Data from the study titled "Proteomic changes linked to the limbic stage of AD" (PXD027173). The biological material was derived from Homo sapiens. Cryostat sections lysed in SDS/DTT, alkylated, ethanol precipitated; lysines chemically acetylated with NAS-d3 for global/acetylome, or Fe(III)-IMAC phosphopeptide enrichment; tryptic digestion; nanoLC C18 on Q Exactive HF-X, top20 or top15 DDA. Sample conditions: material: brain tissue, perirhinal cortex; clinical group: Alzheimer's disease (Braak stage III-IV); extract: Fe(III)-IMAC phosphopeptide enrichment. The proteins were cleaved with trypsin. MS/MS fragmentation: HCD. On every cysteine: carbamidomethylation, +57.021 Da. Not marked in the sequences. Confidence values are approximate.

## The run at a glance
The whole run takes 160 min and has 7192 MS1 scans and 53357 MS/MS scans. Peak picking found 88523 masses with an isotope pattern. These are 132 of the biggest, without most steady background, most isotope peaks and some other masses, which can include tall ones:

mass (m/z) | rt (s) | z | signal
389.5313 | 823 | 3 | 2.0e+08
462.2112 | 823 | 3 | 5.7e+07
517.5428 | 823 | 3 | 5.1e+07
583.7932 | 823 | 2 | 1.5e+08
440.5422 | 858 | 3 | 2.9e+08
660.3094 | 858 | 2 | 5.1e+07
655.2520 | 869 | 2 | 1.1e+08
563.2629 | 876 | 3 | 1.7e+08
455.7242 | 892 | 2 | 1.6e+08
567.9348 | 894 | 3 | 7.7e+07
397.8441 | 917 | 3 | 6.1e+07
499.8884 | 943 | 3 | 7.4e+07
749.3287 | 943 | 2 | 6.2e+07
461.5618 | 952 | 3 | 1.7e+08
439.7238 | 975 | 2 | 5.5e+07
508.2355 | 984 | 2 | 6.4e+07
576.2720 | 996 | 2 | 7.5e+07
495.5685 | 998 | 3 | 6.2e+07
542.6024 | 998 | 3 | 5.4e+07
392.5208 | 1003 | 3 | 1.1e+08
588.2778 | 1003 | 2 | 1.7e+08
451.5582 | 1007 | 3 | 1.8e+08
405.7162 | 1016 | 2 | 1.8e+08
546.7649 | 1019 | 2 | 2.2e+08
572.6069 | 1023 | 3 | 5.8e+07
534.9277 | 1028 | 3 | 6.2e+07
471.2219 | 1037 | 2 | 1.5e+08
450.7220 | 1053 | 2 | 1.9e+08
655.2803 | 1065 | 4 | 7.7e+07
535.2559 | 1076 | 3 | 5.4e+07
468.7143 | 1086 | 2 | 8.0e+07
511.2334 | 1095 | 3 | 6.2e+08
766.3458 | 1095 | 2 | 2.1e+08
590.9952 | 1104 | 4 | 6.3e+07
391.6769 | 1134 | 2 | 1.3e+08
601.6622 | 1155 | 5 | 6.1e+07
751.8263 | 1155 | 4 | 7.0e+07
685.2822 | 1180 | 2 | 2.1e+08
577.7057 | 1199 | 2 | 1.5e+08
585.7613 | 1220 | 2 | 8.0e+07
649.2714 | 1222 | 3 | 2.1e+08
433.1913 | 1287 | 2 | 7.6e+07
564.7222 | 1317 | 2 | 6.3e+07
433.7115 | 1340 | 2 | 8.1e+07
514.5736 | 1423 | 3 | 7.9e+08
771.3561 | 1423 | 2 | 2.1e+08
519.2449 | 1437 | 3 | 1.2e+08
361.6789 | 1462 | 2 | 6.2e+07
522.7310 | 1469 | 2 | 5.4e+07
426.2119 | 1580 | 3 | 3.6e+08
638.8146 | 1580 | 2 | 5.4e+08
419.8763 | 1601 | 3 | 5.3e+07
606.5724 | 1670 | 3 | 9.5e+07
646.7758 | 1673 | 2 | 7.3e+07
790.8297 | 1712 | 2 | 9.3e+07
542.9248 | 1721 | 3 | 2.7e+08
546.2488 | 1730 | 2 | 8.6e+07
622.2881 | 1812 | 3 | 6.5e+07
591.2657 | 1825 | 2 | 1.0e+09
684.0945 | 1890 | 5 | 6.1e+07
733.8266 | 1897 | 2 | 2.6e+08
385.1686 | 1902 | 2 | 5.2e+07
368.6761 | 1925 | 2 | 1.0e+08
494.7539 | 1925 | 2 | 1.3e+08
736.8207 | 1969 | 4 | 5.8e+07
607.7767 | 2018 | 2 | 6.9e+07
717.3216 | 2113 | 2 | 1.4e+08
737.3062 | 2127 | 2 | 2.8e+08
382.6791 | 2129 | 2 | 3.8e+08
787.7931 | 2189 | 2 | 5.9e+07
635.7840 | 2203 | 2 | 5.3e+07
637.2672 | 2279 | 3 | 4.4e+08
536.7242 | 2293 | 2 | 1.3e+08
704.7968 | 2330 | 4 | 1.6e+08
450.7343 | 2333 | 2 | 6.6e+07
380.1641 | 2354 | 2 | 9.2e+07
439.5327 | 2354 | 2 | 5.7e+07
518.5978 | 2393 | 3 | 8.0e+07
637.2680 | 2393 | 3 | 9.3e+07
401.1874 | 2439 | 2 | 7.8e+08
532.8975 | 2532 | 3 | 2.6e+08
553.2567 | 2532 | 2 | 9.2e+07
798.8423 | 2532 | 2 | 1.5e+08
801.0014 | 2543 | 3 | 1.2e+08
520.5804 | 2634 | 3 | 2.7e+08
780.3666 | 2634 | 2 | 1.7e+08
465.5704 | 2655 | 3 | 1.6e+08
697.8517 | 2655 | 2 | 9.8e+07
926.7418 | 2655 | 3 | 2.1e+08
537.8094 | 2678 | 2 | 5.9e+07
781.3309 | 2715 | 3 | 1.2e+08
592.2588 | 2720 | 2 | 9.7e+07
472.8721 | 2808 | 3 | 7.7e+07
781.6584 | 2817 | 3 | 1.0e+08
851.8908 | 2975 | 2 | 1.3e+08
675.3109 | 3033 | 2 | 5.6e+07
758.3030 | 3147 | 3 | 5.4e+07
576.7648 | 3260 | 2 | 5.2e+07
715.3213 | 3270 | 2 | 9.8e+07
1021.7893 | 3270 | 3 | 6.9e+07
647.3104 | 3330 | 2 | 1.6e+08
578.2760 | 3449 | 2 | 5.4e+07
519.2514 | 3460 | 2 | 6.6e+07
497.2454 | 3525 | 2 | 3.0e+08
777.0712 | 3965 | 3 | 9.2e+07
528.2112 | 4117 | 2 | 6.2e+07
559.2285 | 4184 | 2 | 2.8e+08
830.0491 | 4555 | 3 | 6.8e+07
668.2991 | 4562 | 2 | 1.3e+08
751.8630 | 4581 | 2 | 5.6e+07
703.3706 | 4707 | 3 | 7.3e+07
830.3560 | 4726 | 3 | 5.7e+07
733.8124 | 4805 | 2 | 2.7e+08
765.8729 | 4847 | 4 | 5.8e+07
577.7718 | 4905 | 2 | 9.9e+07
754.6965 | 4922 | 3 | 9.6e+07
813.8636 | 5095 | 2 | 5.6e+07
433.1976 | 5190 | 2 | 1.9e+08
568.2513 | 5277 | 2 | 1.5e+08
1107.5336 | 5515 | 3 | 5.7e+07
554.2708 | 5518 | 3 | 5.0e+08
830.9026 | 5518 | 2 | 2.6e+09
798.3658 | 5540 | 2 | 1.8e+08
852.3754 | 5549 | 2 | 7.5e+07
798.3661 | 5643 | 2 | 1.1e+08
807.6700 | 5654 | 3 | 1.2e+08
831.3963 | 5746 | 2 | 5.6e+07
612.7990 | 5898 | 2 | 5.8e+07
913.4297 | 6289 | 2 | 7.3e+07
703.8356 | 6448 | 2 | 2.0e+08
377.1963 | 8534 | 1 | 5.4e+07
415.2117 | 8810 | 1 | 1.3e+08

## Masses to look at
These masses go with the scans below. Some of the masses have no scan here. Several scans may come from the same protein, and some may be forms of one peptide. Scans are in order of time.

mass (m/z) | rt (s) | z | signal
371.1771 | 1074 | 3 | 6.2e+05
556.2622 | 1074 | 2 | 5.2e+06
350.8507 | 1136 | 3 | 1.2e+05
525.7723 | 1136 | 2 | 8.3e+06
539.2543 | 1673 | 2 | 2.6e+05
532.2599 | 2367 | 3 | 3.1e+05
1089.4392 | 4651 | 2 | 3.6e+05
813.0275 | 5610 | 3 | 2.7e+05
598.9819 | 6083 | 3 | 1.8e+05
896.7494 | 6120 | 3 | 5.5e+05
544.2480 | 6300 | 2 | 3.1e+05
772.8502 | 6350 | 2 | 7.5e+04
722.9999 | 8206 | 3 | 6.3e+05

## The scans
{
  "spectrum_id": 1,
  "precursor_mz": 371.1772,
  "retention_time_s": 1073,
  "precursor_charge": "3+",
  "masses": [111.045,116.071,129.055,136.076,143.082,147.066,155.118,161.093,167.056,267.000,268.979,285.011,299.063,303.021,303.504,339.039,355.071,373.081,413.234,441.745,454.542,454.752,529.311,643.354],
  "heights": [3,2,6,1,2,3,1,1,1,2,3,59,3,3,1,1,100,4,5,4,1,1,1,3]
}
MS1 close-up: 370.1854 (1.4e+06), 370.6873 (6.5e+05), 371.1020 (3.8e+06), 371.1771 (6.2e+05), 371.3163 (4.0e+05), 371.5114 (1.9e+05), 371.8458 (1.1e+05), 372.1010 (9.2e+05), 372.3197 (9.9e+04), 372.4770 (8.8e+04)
Plausible peptides:
- STS[+79.9663]LNERPK (85%)
From: Tuberin (TSC2, P49815)
Ion assignments: 161.093 a2, 413.234 y7-H3PO4(2+), 529.311 y4, 643.354 y5

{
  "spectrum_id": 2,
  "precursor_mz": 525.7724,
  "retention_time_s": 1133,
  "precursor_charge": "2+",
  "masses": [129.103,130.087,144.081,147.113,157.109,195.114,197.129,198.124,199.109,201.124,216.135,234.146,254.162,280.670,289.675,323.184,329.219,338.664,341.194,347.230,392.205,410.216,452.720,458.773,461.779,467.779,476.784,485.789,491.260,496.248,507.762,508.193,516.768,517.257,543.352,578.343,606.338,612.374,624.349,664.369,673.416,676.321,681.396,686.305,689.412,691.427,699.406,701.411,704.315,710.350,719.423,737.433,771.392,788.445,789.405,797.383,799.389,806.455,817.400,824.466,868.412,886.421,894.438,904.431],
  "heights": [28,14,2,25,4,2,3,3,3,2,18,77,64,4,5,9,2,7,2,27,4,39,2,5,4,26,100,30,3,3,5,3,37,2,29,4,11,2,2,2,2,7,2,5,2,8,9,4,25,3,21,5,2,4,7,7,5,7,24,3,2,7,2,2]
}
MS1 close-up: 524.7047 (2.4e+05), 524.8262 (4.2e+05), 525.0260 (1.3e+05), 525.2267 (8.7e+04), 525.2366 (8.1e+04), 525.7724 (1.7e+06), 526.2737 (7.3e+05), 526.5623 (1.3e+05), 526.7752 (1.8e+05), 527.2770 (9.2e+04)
Plausible peptides:
- RPSS[+79.9663]PVISK (99%)
From: MAP7 domain-containing protein 2 (MAP7D2, Q96T17)
Ion assignments: 129.103 y1-H2O, 130.087 y1-NH3, 147.113 y1, 197.129 internal PV, 201.124 internal IS, 216.135 y2-H2O, 234.146 y2, 254.162 b2, 323.184 b3-H2O, 329.219 y3-H2O, 341.194 b3, 347.230 y3, 410.216 b4-H3PO4, 452.720 b8(2+), 476.784 prec-H3PO4(2+), 508.193 b4, 516.768 prec-H2O(2+), 517.257 prec-NH3(2+), 543.352 y5, 606.338 b6-H3PO4, 612.374 y6-H3PO4, 676.321 a6, 686.305 b6-H2O, 699.406 y7-H3PO4, 704.315 b6, 710.350 y6, 719.423 b7-H3PO4, 789.405 a7, 797.383 y7, 799.389 b7-H2O, 806.455 b8-H3PO4, 817.400 b7, 886.421 b8-H2O, 894.438 y8, 904.431 b8

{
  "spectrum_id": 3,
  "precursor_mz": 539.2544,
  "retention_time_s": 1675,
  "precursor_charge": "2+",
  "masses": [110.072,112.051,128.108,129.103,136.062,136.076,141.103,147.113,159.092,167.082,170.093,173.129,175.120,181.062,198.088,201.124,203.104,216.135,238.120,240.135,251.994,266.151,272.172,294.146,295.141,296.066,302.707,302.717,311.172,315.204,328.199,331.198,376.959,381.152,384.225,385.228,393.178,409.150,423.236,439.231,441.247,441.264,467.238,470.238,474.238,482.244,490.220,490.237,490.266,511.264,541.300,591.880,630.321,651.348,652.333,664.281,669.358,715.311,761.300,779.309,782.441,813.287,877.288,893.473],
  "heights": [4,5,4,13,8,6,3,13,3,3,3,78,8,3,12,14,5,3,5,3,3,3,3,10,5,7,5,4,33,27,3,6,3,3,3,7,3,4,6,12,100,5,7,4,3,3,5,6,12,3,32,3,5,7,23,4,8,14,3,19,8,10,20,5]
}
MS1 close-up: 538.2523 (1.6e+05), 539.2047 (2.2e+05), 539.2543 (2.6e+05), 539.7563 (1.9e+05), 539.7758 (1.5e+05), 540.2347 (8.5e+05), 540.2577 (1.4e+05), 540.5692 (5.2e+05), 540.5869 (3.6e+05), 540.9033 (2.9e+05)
Plausible peptides:
- S[+79.9663]QLQPEPAK (99%)
From: ERC protein 2 (ERC2, O15083)
Ion assignments: 129.103 y1-H2O, 147.113 y1, 198.088 b2-H3PO4, 201.124 y2-NH3, 296.066 b2, 311.172 b3-H3PO4, 315.204 y3, 381.152 a3, 409.150 b3, 439.231 b4-H3PO4, 490.266 prec-H3PO4(2+), 541.300 y5, 651.348 y6-H2O, 652.333 y6-NH3, 669.358 y6, 782.441 y7, 893.473 y8-NH3

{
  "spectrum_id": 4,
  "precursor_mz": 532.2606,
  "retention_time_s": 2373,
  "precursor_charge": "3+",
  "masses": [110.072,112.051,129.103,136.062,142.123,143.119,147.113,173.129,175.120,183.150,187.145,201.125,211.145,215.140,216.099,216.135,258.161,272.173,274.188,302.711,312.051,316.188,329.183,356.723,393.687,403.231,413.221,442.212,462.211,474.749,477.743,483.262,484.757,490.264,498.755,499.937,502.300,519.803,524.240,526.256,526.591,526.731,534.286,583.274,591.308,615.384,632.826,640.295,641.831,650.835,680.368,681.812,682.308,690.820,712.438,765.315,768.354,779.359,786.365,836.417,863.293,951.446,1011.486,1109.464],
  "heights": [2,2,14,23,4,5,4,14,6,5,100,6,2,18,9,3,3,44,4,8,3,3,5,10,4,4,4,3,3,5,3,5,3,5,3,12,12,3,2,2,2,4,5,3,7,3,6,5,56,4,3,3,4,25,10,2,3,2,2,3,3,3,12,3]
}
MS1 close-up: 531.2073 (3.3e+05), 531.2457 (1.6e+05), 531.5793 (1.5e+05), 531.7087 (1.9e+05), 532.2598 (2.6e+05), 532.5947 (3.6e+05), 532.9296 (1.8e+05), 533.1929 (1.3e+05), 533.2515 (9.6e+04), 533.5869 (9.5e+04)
Plausible peptides:
- TITNLEGSPSRS[+79.9663]PR (90%)
- TITNLEGSPS[+79.9663]RSPR (5%)
The peaks do not settle the modification site.
From: ERC protein 2 (ERC2, O15083)
Ion assignments (first sequence): 175.120 y1, 187.145 a2, 215.140 b2, 216.099 internal TN, 272.173 y2, 316.188 b3, 329.183 internal ITN, 413.221 y8-H3PO4(2+), 462.211 y8(2+), 477.743 y9-H3PO4(2+), 526.256 prec-H2O(3+), 526.591 prec-H2O(3+) isotope, 526.731 y9(2+), 534.286 y10-H3PO4(2+), 583.274 y10(2+), 591.308 y11-H3PO4(2+), 640.295 y11(2+), 641.831 y12-H3PO4(2+), 681.812 y12-H2O(2+), 682.308 y5, 690.820 y12(2+), 779.359 y6

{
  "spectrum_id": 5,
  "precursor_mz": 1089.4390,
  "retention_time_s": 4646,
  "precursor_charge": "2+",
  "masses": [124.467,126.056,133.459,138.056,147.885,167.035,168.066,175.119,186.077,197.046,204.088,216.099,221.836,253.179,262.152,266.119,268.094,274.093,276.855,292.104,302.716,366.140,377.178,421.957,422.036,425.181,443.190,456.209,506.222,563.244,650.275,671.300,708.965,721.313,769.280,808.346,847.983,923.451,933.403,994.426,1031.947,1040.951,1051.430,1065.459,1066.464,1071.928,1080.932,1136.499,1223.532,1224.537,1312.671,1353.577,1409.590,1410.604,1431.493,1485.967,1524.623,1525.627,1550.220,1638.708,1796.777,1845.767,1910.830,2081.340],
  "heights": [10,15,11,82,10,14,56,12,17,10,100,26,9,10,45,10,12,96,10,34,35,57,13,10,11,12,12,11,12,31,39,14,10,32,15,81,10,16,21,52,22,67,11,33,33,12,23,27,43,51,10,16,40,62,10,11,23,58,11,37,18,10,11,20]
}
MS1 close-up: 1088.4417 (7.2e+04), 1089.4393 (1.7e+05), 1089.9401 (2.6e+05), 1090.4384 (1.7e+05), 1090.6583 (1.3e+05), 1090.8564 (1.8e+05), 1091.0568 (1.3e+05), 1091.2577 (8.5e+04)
Plausible peptides:
- SQS[+79.9663]GTLDGESAAWSASGEDSR (55%)
- SQSGT[+79.9663]LDGESAAWSASGEDSR (35%)
- S[+79.9663]QSGTLDGESAAWSASGEDSR (5%)
The peaks do not settle the modification site.
From: Tuberin (TSC2, P49815)
Ion assignments (first sequence): 175.119 y1, 216.099 b2, 262.152 y2, 377.178 y3, 443.190 b5-H3PO4, 506.222 y4, 563.244 y5, 650.275 y6, 671.300 b7-H3PO4, 721.313 y7, 769.280 b7, 808.346 y8, 994.426 y9, 1065.459 y10, 1066.464 y10 isotope, 1080.932 prec-NH3(2+), 1136.499 y11, 1223.532 y12, 1224.537 y12 isotope, 1409.590 y14, 1410.604 y14 isotope, 1524.623 y15

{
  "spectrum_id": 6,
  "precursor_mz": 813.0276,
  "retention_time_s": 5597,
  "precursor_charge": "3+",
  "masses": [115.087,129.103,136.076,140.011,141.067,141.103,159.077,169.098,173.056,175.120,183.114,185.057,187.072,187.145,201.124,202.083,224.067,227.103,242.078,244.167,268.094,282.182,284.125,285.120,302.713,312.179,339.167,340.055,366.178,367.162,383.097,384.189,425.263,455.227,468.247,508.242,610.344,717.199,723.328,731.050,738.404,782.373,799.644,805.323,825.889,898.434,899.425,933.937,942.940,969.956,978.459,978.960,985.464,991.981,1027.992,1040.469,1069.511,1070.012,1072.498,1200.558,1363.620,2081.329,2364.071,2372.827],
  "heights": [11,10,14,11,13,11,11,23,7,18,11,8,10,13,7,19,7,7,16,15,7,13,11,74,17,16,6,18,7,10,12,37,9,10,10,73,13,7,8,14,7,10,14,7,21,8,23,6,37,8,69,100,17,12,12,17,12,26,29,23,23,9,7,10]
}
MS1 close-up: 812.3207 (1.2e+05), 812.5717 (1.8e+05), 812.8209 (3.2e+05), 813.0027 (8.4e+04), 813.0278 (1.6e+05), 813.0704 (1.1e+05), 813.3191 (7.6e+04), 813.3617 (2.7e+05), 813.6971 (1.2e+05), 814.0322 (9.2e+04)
Plausible peptides:
- SNT[+79.9663]VASFSSLYQSSCQGQLHR (99%)
From: Tuberin (TSC2, P49815)
Ion assignments: 136.076 immonium Y, 141.067 internal AS-H2O, 159.077 internal AS, 175.120 y1, 183.114 internal SL-H2O, 185.057 b2-NH3, 201.124 internal SL, 202.083 b2, 285.120 b3-H3PO4, 312.179 y2, 383.097 b3, 384.189 b4-H3PO4, 425.263 y3, 455.227 b5-H3PO4, 610.344 y5, 738.404 y6, 782.373 y13(2+), 825.889 y14(2+), 898.434 y7, 899.425 y15(2+), 933.937 y16-H2O(2+), 942.940 y16(2+), 978.459 y17(2+), 978.960 y17(2+) isotope, 985.464 y8, 1027.992 y18(2+), 1069.511 y19-H3PO4(2+), 1070.012 y19-H3PO4(2+) isotope, 1072.498 y9, 1200.558 y10, 1363.620 y11

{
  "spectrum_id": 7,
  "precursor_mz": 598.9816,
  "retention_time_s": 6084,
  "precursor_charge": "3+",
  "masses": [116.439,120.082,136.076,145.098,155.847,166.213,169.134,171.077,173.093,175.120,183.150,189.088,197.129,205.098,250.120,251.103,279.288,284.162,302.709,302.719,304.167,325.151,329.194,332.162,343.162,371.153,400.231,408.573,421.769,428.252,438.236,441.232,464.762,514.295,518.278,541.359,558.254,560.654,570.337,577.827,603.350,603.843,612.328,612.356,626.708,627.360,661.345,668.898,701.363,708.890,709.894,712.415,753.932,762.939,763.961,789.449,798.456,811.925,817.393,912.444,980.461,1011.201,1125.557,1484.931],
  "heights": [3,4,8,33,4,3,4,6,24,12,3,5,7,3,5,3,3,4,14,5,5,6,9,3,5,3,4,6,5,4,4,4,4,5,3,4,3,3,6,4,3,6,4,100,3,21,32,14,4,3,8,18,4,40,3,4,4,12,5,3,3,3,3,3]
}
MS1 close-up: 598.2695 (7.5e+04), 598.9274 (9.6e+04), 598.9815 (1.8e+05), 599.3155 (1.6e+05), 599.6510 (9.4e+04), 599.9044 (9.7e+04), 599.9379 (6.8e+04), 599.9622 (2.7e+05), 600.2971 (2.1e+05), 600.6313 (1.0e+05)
Plausible peptides:
- TATSLPVVNFGS[+79.9663]PLRR (99%)
From: MAP7 domain-containing protein 2 (MAP7D2, Q96T17)
Ion assignments: 120.082 immonium F, 145.098 a2, 169.134 internal PV-CO, 171.077 internal TS-H2O, 173.093 b2, 175.120 y1, 189.088 internal TS, 197.129 internal PV, 205.098 internal FG, 343.162 b4-H2O, 464.762 y8-H3PO4(2+), 514.295 y9-H3PO4(2+), 541.359 y4, 612.356 y11-H3PO4(2+), 661.345 y11(2+), 668.898 y12-H3PO4(2+), 712.415 y13-H3PO4(2+), 762.939 y14-H3PO4(2+), 798.456 y15-H3PO4(2+), 811.925 y14(2+), 912.444 y7, 1125.557 y9

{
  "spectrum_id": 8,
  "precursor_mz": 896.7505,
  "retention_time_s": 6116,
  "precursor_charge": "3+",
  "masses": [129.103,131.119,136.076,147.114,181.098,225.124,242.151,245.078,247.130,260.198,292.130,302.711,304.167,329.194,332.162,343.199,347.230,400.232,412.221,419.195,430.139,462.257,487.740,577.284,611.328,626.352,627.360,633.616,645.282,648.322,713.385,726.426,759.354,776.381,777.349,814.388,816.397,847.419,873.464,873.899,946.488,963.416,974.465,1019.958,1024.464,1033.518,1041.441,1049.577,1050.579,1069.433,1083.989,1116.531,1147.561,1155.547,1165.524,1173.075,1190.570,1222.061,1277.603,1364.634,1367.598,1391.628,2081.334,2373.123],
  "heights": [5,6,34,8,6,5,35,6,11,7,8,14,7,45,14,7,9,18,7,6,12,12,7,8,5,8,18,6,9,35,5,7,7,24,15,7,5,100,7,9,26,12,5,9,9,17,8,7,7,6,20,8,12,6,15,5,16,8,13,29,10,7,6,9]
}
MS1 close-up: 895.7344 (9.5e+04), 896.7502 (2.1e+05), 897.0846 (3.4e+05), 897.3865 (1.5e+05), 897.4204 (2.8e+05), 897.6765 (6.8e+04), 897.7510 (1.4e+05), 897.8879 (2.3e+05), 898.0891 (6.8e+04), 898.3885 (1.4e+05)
Plausible peptides:
- IQTSLTSAS[+79.9663]LGSADENSVAQADDSLK (30%)
- IQTSLTS[+79.9663]ASLGSADENSVAQADDSLK (20%)
- IQTSLTSASLGS[+79.9663]ADENSVAQADDSLK (20%)
- IQTS[+79.9663]LTSASLGSADENSVAQADDSLK (15%)
The peaks do not settle the modification site.
From: Tuberin (TSC2, P49815)
Ion assignments (first sequence): 129.103 y1-H2O, 147.114 y1, 225.124 b2-NH3, 242.151 b2, 245.078 internal DE, 260.198 y2, 343.199 b3, 347.230 y3, 412.221 b4-H2O, 462.257 y4, 577.284 y5, 626.352 b6-H2O, 648.322 y6, 713.385 b7-H2O, 759.354 y7-NH3, 776.381 y7, 847.419 y8, 946.488 y9, 1033.518 y10, 1147.561 y11, 1391.628 y13

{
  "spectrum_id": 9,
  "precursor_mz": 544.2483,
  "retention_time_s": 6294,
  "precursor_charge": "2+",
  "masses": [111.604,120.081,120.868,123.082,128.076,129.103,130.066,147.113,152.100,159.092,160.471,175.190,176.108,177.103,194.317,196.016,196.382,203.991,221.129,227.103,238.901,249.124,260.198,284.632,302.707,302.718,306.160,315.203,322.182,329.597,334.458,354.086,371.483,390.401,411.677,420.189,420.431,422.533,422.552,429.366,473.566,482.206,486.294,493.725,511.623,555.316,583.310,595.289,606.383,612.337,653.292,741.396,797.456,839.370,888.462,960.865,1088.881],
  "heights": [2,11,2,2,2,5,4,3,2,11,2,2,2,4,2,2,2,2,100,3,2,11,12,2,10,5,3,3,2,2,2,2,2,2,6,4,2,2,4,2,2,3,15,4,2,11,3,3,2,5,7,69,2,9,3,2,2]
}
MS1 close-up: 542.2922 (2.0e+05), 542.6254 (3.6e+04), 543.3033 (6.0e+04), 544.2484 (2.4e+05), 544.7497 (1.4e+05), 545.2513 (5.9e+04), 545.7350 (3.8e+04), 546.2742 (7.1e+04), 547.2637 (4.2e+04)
Plausible peptides:
- TFWS[+79.9663]PELK (99%)
From: ERC protein 2 (ERC2, O15083) (or a close relative)
Ion assignments: 120.081 immonium F, 129.103 y1-H2O, 147.113 y1, 159.092 immonium W, 221.129 a2, 227.103 internal PE, 249.124 b2, 260.198 y2, 354.086 internal WS[+79.9663], 411.677 y6-NH3(2+), 420.189 y6(2+), 486.294 y4, 493.725 y7(2+), 555.316 y5-H3PO4, 653.292 y5, 741.396 y6-H3PO4, 839.370 y6, 888.462 y7-H3PO4

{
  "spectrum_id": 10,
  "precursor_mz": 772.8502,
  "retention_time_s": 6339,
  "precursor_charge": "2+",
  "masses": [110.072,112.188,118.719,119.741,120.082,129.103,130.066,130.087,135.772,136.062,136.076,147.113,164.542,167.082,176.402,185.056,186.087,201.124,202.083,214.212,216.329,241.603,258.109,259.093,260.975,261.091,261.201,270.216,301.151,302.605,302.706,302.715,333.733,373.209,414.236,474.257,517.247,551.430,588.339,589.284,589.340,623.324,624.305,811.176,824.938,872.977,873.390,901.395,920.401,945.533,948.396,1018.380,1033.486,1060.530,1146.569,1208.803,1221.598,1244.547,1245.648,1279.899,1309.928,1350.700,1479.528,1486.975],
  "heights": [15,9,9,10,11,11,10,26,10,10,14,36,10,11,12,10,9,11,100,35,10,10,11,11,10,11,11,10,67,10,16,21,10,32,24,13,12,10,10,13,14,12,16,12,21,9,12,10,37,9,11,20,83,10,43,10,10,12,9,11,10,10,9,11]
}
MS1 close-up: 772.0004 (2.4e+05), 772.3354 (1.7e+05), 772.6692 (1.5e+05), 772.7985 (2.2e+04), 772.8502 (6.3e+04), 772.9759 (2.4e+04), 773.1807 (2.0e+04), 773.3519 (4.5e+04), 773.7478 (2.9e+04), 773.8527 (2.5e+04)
Plausible peptides:
- SNVLLS[+79.9663]FDDTPEK (99%)
From: Tuberin (TSC2, P49815)
Ion assignments: 120.082 immonium F, 129.103 y1-H2O, 130.087 y1-NH3, 147.113 y1, 185.056 b2-NH3, 202.083 b2, 301.151 b3, 373.209 y3, 414.236 b4, 474.257 y4, 517.247 y9-H3PO4(2+), 589.284 y5, 623.324 y11-H3PO4(2+), 920.401 y8-H3PO4, 1018.380 y8, 1033.486 y9-H3PO4, 1146.569 y10-H3PO4, 1244.547 y10, 1245.648 y11-H3PO4

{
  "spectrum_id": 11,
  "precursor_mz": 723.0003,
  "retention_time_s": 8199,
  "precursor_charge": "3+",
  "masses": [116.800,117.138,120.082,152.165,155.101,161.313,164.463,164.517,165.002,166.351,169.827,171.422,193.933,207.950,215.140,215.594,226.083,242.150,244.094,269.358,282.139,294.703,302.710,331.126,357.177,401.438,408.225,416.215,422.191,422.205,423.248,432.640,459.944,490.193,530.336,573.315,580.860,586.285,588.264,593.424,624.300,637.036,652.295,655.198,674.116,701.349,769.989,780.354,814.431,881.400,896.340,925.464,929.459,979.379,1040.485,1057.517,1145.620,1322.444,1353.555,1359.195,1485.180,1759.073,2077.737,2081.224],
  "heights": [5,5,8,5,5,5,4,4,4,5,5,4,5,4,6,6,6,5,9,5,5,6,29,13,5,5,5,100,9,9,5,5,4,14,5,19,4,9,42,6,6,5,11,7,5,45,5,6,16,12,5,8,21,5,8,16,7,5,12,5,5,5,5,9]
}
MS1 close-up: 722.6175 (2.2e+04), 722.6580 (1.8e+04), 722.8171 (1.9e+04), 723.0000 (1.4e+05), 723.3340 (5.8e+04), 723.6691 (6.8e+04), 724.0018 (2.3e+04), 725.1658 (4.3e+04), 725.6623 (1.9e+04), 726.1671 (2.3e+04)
Plausible peptides:
- S[+79.9663]SSSPELQTLQDILGDPGDK (75%)
- SSSS[+79.9663]PELQTLQDILGDPGDK (15%)
- SSS[+79.9663]SPELQTLQDILGDPGDK (5%)
The peaks do not settle the modification site.
From: Tuberin (TSC2, P49815)
Ion assignments (first sequence): 215.140 internal TL, 242.150 internal LQ, 244.094 b3-H3PO4, 331.126 b4-H3PO4, 357.177 internal LQD, 416.215 y4, 588.264 y6, 655.198 b6, 701.349 y7, 814.431 y8, 896.340 b8, 929.459 y9, 979.379 b9-H2O, 1040.485 y10-NH3, 1057.517 y10, 1353.555 b12

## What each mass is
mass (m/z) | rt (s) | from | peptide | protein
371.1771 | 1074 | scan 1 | STS[+79.9663]LNERPK | TSC2
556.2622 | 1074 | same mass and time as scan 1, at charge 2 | STS[+79.9663]LNERPK | TSC2
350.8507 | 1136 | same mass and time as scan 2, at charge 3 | RPSS[+79.9663]PVISK | MAP7D2
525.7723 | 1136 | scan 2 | RPSS[+79.9663]PVISK | MAP7D2
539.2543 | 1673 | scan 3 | S[+79.9663]QLQPEPAK | ERC2
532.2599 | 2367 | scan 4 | TITNLEGSPSRS[+79.9663]PR (site uncertain) | ERC2
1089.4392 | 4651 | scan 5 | SQS[+79.9663]GTLDGESAAWSASGEDSR (site uncertain) | TSC2
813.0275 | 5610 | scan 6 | SNT[+79.9663]VASFSSLYQSSCQGQLHR | TSC2
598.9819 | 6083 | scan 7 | TATSLPVVNFGS[+79.9663]PLRR | MAP7D2
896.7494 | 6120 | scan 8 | IQTSLTSAS[+79.9663]LGSADENSVAQADDSLK (site uncertain) | TSC2
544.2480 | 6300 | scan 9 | TFWS[+79.9663]PELK | ERC2 (or a close relative)
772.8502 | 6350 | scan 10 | SNVLLS[+79.9663]FDDTPEK | TSC2
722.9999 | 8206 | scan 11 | S[+79.9663]SSSPELQTLQDILGDPGDK (site uncertain) | TSC2

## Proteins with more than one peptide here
- Scans 1, 5, 6, 8, 10 and 11: 6 peptides of Tuberin (TSC2, P49815). These scans cover residues 918-930, 937-945, 991-1016, 1269-1289, 1385-1404 and 1418-1438 of its 1807 residues.
- Scans 2 and 7: 2 peptides of MAP7 domain-containing protein 2 (MAP7D2, Q96T17). These scans cover residues 262-277 and 287-295 of its 732 residues.
- Scans 3, 4 and 9: 3 peptides of ERC protein 2 (ERC2, O15083). These scans cover residues 7-20, 184-191 and 364-372 of its 957 residues. 1 of the peptides could also come from a close relative.